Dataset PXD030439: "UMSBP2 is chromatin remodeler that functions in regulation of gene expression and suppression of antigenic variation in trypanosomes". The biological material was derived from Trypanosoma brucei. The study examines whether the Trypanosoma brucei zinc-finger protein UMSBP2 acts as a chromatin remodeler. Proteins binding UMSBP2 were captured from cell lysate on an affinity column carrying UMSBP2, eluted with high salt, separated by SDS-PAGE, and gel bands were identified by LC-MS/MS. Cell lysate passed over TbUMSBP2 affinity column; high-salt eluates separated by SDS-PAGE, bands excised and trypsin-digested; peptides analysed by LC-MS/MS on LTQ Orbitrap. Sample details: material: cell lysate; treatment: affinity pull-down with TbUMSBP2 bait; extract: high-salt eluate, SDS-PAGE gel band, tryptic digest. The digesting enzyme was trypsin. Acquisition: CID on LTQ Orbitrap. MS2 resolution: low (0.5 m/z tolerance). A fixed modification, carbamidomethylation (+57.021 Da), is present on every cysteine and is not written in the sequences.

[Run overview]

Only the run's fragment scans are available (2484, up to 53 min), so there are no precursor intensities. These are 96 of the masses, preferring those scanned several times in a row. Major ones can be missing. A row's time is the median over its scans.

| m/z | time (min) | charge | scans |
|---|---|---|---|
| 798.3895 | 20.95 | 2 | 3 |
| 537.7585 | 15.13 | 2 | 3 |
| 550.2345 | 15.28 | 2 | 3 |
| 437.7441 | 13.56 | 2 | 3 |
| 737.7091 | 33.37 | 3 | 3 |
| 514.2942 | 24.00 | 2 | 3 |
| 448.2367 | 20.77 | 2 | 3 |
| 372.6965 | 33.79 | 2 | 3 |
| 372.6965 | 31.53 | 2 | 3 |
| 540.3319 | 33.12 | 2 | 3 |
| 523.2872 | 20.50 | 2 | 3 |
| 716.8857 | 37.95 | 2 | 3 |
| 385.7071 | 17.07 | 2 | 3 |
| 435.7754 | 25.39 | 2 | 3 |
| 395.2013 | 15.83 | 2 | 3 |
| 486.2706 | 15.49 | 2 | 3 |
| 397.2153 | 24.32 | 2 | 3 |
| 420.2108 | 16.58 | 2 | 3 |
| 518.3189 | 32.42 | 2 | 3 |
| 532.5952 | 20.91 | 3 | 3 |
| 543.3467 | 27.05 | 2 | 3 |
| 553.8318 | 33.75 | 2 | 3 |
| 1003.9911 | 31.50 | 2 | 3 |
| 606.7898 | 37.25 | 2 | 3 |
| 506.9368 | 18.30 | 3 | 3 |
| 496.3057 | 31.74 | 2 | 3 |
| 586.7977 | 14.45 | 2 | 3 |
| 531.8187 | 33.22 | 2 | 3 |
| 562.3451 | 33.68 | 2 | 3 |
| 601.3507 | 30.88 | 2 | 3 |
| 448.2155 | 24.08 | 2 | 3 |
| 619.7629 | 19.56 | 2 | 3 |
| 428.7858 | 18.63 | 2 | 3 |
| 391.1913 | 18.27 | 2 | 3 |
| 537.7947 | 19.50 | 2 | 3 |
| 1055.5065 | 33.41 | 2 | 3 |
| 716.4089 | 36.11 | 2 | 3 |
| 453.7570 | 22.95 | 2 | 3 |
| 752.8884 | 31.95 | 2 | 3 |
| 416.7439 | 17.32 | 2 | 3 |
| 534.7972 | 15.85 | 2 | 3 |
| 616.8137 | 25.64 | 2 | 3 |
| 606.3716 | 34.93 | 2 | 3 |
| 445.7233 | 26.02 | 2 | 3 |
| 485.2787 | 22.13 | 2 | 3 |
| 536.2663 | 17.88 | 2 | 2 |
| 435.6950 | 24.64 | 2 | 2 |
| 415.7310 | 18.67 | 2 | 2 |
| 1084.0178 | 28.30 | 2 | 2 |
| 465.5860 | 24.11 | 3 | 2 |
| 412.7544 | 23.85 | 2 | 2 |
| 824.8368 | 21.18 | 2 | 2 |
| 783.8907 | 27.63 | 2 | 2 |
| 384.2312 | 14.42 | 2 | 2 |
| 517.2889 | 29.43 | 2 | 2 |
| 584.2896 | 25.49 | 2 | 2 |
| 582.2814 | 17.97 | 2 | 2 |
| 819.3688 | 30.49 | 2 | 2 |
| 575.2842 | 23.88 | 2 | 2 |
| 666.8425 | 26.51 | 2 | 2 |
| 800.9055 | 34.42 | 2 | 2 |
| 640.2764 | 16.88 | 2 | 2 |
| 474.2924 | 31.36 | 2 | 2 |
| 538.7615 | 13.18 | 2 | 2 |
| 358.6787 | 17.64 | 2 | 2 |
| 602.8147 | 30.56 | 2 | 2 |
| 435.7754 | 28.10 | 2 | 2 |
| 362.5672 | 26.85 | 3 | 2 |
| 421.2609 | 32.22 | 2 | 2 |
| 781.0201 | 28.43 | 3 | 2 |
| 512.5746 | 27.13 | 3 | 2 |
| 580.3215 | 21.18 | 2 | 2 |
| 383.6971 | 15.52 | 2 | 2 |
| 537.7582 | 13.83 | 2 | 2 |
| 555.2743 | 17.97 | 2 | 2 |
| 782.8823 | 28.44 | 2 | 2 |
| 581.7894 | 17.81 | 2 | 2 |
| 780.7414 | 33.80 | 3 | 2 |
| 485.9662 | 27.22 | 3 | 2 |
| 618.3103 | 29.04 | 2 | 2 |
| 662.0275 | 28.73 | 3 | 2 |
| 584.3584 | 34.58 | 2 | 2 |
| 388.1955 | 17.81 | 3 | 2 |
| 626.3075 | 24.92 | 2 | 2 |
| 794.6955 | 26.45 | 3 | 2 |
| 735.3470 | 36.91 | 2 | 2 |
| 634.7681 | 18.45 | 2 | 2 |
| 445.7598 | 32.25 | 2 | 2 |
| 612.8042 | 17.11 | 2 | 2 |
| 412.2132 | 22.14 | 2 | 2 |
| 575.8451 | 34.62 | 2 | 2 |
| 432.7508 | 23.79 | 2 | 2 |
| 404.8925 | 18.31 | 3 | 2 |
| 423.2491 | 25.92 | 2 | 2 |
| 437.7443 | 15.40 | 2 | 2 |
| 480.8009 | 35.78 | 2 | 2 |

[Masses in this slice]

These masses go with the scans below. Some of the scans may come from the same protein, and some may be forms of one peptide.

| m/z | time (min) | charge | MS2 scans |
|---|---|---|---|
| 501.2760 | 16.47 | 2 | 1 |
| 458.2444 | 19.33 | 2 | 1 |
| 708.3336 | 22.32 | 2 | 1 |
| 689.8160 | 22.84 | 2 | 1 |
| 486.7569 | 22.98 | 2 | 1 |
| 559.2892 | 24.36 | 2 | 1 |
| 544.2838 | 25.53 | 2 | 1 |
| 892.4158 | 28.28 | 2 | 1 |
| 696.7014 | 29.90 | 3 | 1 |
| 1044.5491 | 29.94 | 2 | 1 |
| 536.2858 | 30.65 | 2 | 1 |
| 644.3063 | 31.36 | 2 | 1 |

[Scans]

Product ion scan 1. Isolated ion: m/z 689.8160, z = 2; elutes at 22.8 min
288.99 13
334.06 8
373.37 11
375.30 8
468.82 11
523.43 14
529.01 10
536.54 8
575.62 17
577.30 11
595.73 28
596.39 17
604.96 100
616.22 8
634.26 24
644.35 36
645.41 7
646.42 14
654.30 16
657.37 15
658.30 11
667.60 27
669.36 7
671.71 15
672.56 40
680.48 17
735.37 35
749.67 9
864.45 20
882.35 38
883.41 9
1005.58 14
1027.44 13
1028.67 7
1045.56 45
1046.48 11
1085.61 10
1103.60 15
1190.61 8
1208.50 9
Best match: GIYYM(+15.99)TGDSVEK - 99%
Protein: Lipophosphoglycan biosynthetic protein, putative (Tb03.28C22.1060, Q57W94)
Explained peaks: 604.96 (y10++) | 1045.56 (y9) | 882.35 (y8) | 644.35 (b5) | 735.37 (y7) | 634.26 (y6) | 864.45 (y8-H2O) | 1103.60 (b10) | 523.43 (y9++) | 1027.44 (y9-H2O) | 1046.48 (y9 iso1) | 577.30 (y5) | 1085.61 (b10-H2O) | 1208.50 (y10) | 883.41 (y8 iso1) | 616.22 (a5 or y6-H2O) | 334.06 (b3) | 1190.61 (y10-H2O) | 375.30 (y3) | 645.41 (b5 iso1)

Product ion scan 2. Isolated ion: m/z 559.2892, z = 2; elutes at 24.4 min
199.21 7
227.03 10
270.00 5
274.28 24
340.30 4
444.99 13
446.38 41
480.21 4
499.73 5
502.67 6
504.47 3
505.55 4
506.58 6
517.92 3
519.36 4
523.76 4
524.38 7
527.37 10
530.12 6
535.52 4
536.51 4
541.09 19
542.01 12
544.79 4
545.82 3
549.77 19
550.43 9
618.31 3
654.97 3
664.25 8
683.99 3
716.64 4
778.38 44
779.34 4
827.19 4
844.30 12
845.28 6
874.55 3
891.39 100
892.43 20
Best match: IIINCDDVR - 95%
Protein: Retrotransposon hot spot (RHS) protein, putative (3B10.125, D7SGA2)
Explained peaks: 891.39 (y7) | 778.38 (y6) | 446.38 (y7++) | 274.28 (y2) | 892.43 (y7 iso1) | 844.30 (b7) | 227.03 (b2) | 550.43 (prec-H2O++) | 664.25 (y5) | 199.21 (a2) | 845.28 (b7 iso1) | 779.34 (y6 iso1) | 340.30 (b3)

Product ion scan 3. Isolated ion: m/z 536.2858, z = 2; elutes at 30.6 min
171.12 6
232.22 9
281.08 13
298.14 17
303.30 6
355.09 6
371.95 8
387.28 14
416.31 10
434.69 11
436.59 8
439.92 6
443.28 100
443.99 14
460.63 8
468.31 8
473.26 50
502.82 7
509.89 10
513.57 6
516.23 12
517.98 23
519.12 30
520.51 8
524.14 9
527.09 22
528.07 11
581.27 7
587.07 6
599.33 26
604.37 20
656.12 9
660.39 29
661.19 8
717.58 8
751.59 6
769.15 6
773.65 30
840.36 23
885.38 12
Best match: DAPALMGLAGR - 99%
Protein: Retrotransposon hot spot (RHS) protein, putative (3B10.125, D7SGA2)
Explained peaks: 443.28 (y9++) | 473.26 (y5) | 599.33 (b6) | 840.36 (b9) | 604.37 (y6) | 885.38 (y9) | 416.31 (y4) | 232.22 (y2) | 468.31 (b5) | 717.58 (y7) | 581.27 (b6-H2O) | 355.09 (b4) | 303.30 (y3)

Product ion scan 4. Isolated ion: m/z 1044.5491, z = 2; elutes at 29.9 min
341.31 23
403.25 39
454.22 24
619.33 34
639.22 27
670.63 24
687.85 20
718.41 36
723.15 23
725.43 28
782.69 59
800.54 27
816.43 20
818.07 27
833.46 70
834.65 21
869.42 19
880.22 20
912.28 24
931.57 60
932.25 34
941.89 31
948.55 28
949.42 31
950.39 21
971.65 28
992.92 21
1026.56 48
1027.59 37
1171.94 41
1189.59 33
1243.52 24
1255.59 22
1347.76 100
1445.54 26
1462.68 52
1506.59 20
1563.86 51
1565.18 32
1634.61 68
Best match: LINIATDSAQLDDVTDKQK - 99%
Protein: Lipophosphoglycan biosynthetic protein, putative (Tb03.28C22.1060, Q57W94)
Explained peaks: 1347.76 (y12) | 833.46 (y7) | 1634.61 (y15) | 931.57 (y17++) | 782.69 (y14++) | 1462.68 (y13) | 1563.86 (y14) | 403.25 (y3) | 718.41 (y6) | 619.33 (y5) | 1189.59 (y10) | 948.55 (y8) | 971.65 (b18++) | 818.07 (y15++) | 800.54 (a8) | 454.22 (b4) | 1243.52 (y11-NH3) | 341.31 (b3) | 1255.59 (b12) | 834.65 (y7 iso1) | 816.43 (y7-NH3)

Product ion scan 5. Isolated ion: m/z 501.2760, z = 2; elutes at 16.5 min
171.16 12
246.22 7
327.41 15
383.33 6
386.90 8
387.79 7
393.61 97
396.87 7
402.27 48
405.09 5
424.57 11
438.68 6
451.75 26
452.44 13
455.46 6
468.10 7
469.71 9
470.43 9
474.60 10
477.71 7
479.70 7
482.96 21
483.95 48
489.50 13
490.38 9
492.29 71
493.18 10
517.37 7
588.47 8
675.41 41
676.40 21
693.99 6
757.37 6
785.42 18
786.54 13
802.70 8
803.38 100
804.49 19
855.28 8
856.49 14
Best match: VVQYEHVK - 99%
Protein: Retrotransposon hot spot (RHS) protein, putative (3B10.125, D7SGA2)
Explained peaks: 803.38 (y6) | 492.29 (prec-H2O++) | 402.27 (y6++) | 675.41 (y5) | 451.75 (y7++) | 676.40 (y5 iso1) | 804.49 (y6 iso1) | 785.42 (y6-H2O) | 327.41 (b3) | 171.16 (a2) | 246.22 (y2) | 383.33 (y3)

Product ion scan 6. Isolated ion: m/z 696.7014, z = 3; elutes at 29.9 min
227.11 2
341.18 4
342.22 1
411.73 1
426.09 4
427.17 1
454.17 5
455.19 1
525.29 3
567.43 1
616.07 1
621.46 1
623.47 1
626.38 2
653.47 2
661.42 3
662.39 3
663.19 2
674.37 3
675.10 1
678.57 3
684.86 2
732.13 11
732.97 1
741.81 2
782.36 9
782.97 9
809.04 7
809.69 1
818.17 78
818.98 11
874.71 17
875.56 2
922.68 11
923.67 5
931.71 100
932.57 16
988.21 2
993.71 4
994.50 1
Same neutral mass as scan 4, at another charge and at about the same time. The peaks in common include that scan's b3, b4, y14++, y15++ and y17++.
Best match: LINIATDSAQLDDVTDKQK - 90%
Protein: Lipophosphoglycan biosynthetic protein, putative (Tb03.28C22.1060, Q57W94)
Explained peaks: 931.71 (y17++) | 818.17 (y15++) | 874.71 (y16++) | 922.68 (y17-H2O++) | 732.13 (y13++) | 782.36 (y14++) | 809.04 (y15-H2O++) | 454.17 (b4) | 341.18 (b3) | 674.37 (y12++) | 525.29 (b5) | 455.19 (b4 iso1)

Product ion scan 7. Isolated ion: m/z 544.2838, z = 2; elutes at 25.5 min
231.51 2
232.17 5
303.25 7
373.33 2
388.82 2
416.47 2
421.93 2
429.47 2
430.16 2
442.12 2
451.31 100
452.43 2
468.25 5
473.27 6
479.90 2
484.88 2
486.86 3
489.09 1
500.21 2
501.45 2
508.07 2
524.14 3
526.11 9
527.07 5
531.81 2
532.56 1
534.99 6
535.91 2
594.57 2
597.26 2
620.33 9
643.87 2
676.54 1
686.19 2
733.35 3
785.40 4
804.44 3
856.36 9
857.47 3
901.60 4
Compared with scan 3, this peptide measures about 16.00 Da heavier. Shared peaks include scan 3's b5, y2, y3 and y5. Moved by the same mass, divided by the ion's charge: scan 3's b9 to 856.36, y6 to 620.33, y7 to 733.35, y9 to 901.60, y9++ to 451.31.
Best match: DAPALM(+15.99)GLAGR - 99%
Protein: Retrotransposon hot spot (RHS) protein, putative (3B10.125, D7SGA2)
Explained peaks: 451.31 (y9++) | 620.33 (y6) | 856.36 (b9) | 303.25 (y3) | 473.27 (y5) | 232.17 (y2) | 468.25 (b5) | 901.60 (y9) | 785.40 (b8) | 486.86 (y10++) | 857.47 (b9 iso1) | 733.35 (y7) | 804.44 (y8)

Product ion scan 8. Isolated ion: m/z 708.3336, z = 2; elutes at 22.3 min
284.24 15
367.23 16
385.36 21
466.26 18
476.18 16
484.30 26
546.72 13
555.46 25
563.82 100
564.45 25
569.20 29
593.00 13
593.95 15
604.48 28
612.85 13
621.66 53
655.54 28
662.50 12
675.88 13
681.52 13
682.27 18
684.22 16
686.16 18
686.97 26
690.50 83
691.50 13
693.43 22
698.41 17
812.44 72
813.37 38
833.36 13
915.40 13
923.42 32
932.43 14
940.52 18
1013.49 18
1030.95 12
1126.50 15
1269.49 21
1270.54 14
Best match: SSDWQNDVVTHK - 99%
Protein: Retrotransposon hot spot (RHS) protein, putative (3B10.125, D7SGA2)
Explained peaks: 563.82 (y9++) | 812.44 (y7) | 621.66 (y10++) | 813.37 (y7 iso1) | 484.30 (y4) | 385.36 (y3) | 1269.49 (b11) | 940.52 (y8) | 1013.49 (b9-H2O) | 466.26 (y4-H2O) | 698.41 (y6) | 476.18 (b4) | 367.23 (y3-H2O) | 284.24 (y2) | 1126.50 (y9) | 932.43 (b8) | 1270.54 (b11 iso1) | 833.36 (b7) | 915.40 (b8-NH3)

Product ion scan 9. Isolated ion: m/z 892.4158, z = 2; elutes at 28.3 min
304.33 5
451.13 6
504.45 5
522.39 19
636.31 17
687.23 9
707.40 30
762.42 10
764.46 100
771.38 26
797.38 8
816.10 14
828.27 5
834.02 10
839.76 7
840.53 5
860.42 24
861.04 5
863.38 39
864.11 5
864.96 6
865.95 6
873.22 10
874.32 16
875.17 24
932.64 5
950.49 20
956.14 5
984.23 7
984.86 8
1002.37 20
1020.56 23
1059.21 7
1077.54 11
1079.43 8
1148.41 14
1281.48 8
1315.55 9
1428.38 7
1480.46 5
Best match: EIIM(+15.99)SDESVGANAFER - 99%
Protein: Retrotransposon hot spot (RHS) protein, putative (3B10.125, D7SGA2)
Explained peaks: 764.46 (y7) | 863.38 (y8) | 707.40 (y6) | 771.38 (y14++) | 1020.56 (b9) | 950.49 (y9) | 1002.37 (b9-H2O) | 522.39 (y4) | 636.31 (y5) | 1148.41 (b11) | 1077.54 (b10) | 762.42 (y14-H2O++) | 687.23 (b6-H2O) | 1315.55 (b13-H2O) | 1079.43 (y10) | 1281.48 (y12) | 451.13 (y3) | 932.64 (y9-H2O) | 504.45 (y4-H2O) | 304.33 (y2) | 1480.46 (b14) | 828.27 (y15++)

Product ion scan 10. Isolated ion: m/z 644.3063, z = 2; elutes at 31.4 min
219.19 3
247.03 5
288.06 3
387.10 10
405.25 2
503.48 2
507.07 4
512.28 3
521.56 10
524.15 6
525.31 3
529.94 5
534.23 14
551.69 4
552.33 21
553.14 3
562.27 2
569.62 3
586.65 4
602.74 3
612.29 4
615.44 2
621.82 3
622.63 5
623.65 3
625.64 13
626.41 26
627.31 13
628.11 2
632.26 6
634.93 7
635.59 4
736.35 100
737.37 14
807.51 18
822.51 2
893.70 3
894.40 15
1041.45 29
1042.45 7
Best match: FVFSAPDYDAR - 99%
Protein: Retrotransposon hot spot (RHS) protein, putative (3B10.125, D7SGA2)
Explained peaks: 736.35 (y6) | 1041.45 (y9) | 552.33 (b5) | 807.51 (y7) | 894.40 (y8) | 737.37 (y6 iso1) | 534.23 (b5-H2O) | 521.56 (y9++) | 1042.45 (b9) | 632.26 (b6-NH3) | 524.15 (y4) | 247.03 (b2) | 553.14 (b5 iso1) | 219.19 (a2) | 525.31 (y4 iso1)

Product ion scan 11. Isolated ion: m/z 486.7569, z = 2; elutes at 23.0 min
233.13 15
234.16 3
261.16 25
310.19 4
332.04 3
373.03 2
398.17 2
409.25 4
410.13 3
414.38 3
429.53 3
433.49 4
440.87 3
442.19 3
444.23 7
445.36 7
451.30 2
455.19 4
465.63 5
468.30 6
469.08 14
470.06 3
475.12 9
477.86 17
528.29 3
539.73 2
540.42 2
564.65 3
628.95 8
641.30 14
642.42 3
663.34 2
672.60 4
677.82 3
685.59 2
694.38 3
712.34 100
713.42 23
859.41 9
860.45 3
Best match: IFATTEYK - 98%
Protein: a variant or close relative of Retrotransposon hot spot (RHS) protein, putative (3B10.125, D7SGA2)
Explained peaks: 712.34 (y6) | 261.16 (b2) | 713.42 (y6 iso1) | 477.86 (prec-H2O++) | 233.13 (a2) | 641.30 (y5) | 859.41 (y7) | 310.19 (y2) | 694.38 (y6-H2O) | 860.45 (y7 iso1) | 642.42 (y5 iso1) | 663.34 (b6)

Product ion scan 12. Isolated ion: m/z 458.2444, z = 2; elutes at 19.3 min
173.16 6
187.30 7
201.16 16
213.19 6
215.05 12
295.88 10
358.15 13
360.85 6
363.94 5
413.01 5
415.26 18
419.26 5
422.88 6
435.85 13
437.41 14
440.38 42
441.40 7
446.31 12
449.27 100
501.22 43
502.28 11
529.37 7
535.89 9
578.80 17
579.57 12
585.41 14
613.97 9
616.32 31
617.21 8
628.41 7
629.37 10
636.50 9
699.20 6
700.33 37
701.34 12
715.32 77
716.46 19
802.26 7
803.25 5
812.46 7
Best match: LSVDPEQK - 95%
Protein: Lipophosphoglycan biosynthetic protein, putative (Tb03.28C22.1060, Q57W94)
Explained peaks: 449.27 (prec-H2O++) | 715.32 (y6) | 501.22 (y4) | 616.32 (y5) | 716.46 (y6 iso1) | 415.26 (b4) | 201.16 (b2) | 358.15 (y6++) | 502.28 (y4 iso1) | 617.21 (y5 iso1) | 802.26 (y7) | 173.16 (a2)

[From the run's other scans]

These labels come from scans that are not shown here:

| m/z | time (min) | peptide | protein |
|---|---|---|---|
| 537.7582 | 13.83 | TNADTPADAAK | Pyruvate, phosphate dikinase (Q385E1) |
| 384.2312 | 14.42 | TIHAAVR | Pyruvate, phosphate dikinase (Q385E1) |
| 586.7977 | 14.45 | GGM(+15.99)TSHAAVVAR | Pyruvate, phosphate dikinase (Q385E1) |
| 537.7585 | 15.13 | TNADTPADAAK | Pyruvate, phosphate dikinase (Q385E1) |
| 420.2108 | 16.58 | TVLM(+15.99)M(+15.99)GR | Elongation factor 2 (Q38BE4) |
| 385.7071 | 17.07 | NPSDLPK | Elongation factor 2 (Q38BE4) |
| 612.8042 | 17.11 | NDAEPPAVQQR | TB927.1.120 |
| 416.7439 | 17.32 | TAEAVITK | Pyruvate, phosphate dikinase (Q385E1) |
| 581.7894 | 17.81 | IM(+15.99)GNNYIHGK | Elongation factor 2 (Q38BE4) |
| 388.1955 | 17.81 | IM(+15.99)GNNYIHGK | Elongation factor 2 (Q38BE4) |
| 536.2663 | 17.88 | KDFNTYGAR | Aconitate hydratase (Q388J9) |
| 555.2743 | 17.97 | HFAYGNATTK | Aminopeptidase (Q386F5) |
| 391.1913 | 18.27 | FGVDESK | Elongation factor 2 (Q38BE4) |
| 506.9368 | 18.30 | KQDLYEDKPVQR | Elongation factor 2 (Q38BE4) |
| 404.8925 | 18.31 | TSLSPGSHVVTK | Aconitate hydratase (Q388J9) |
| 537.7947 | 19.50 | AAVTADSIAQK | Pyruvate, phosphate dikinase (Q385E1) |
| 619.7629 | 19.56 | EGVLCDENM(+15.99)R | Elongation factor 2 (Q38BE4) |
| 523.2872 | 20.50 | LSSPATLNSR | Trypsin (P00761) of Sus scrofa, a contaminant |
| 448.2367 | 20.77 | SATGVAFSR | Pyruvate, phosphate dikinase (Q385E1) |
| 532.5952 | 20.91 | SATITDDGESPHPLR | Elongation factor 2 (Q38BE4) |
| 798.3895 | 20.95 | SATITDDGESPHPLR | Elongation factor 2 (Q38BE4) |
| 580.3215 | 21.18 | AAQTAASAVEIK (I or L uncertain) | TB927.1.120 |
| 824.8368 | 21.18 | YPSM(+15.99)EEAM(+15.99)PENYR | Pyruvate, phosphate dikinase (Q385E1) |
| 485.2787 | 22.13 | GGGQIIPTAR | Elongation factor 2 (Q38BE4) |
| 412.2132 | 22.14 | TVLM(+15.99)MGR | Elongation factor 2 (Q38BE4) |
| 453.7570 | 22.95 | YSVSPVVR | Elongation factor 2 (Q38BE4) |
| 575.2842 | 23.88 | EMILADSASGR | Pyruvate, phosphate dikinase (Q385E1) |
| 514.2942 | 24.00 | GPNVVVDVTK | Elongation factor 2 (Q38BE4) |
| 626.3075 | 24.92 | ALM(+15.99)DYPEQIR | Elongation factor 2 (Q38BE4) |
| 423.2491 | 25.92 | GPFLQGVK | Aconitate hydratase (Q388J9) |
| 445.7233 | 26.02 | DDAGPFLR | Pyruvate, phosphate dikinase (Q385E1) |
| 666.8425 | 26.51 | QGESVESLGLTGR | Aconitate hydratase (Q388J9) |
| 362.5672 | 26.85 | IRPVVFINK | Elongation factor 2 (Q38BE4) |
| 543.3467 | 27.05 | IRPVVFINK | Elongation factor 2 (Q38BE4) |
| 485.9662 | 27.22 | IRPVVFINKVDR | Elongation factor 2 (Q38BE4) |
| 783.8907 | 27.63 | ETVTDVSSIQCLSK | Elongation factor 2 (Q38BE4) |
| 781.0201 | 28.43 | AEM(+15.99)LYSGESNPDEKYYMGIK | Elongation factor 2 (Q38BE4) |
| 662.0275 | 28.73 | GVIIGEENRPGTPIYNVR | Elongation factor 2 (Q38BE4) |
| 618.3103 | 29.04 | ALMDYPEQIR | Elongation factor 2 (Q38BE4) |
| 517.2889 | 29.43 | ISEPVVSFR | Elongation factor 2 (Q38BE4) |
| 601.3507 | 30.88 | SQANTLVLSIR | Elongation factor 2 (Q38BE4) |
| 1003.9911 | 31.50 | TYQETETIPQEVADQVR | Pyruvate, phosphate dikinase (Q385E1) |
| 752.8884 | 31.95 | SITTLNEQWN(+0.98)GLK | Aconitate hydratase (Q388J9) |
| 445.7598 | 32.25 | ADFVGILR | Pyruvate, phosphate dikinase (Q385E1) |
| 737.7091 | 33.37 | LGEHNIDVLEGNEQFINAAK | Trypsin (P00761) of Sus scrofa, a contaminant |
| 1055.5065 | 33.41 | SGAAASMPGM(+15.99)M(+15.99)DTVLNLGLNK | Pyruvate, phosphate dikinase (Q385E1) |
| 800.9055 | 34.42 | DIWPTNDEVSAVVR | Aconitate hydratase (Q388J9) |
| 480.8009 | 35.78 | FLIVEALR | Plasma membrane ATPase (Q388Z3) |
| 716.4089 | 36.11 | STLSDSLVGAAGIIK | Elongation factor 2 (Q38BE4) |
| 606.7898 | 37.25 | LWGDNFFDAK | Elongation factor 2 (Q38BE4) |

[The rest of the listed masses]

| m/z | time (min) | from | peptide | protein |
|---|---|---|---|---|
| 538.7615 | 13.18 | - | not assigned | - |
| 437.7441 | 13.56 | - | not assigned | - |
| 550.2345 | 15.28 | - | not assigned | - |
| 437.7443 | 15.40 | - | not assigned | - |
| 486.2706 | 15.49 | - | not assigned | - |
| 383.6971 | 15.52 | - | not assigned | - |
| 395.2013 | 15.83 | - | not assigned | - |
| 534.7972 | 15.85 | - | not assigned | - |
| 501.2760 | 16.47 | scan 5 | VVQYEHVK | 3B10.125 |
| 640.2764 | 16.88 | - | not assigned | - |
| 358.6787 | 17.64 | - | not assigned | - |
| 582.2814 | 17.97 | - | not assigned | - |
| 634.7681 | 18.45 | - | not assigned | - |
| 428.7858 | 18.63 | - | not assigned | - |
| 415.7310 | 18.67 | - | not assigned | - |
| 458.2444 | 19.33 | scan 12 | LSVDPEQK | Lipophosphoglycan biosynthetic protein, putative (Q57W94) |
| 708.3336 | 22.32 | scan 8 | SSDWQNDVVTHK | 3B10.125 |
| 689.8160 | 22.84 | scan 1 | GIYYM(+15.99)TGDSVEK | Lipophosphoglycan biosynthetic protein, putative (Q57W94) |
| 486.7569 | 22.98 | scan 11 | IFATTEYK | a variant or close relative of 3B10.125 |
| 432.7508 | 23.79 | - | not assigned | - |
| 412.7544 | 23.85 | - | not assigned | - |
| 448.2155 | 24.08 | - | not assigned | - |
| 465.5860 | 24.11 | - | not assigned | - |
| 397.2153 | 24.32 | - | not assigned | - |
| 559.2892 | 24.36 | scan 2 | IIINCDDVR | 3B10.125 |
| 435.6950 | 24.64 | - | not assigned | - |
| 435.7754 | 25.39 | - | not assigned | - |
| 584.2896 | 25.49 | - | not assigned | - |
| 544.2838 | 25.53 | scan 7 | DAPALM(+15.99)GLAGR | 3B10.125 |
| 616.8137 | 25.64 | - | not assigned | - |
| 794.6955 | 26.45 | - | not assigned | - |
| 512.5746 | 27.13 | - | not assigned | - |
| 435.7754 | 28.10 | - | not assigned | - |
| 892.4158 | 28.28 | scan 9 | EIIM(+15.99)SDESVGANAFER | 3B10.125 |
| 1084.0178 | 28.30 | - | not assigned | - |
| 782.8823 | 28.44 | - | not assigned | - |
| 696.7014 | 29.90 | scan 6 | LINIATDSAQLDDVTDKQK | Lipophosphoglycan biosynthetic protein, putative (Q57W94) |
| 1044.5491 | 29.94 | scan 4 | LINIATDSAQLDDVTDKQK | Lipophosphoglycan biosynthetic protein, putative (Q57W94) |
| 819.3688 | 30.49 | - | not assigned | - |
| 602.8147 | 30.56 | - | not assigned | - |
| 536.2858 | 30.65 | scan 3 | DAPALMGLAGR | 3B10.125 |
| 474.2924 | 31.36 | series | likely an ethoxylated polymer, one of a series 44.026 Da apart in neutral mass | - |
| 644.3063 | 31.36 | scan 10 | FVFSAPDYDAR | 3B10.125 |
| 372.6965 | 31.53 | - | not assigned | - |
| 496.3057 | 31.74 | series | likely an ethoxylated polymer, one of a series 44.026 Da apart in neutral mass | - |
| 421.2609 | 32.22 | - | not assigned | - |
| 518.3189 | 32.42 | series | likely an ethoxylated polymer, one of a series 44.026 Da apart in neutral mass | - |
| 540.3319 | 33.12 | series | likely an ethoxylated polymer, one of a series 44.026 Da apart in neutral mass | - |
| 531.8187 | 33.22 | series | likely an ethoxylated polymer, one of a series 44.026 Da apart in neutral mass | - |
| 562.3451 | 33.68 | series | likely an ethoxylated polymer, one of a series 44.026 Da apart in neutral mass | - |
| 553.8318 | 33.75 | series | likely an ethoxylated polymer, one of a series 44.026 Da apart in neutral mass | - |
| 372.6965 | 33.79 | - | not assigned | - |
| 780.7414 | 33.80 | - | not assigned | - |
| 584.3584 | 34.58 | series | likely an ethoxylated polymer, one of a series 44.026 Da apart in neutral mass | - |
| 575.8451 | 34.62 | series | likely an ethoxylated polymer, one of a series 44.026 Da apart in neutral mass | - |
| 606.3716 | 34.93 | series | likely an ethoxylated polymer, one of a series 44.026 Da apart in neutral mass | - |
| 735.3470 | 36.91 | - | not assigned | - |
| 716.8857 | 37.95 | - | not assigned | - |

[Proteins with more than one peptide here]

- Scans 1, 4, 6 and 12: 3 peptides of Lipophosphoglycan biosynthetic protein, putative (Tb03.28C22.1060, Q57W94). These scans cover residues 111-118, 493-504 and 544-562 of its 773 residues.
- Scans 2, 3, 5, 7, 8, 9, 10 and 11: 7 peptides of Retrotransposon hot spot (RHS) protein, putative (3B10.125, D7SGA2) or of its close relatives.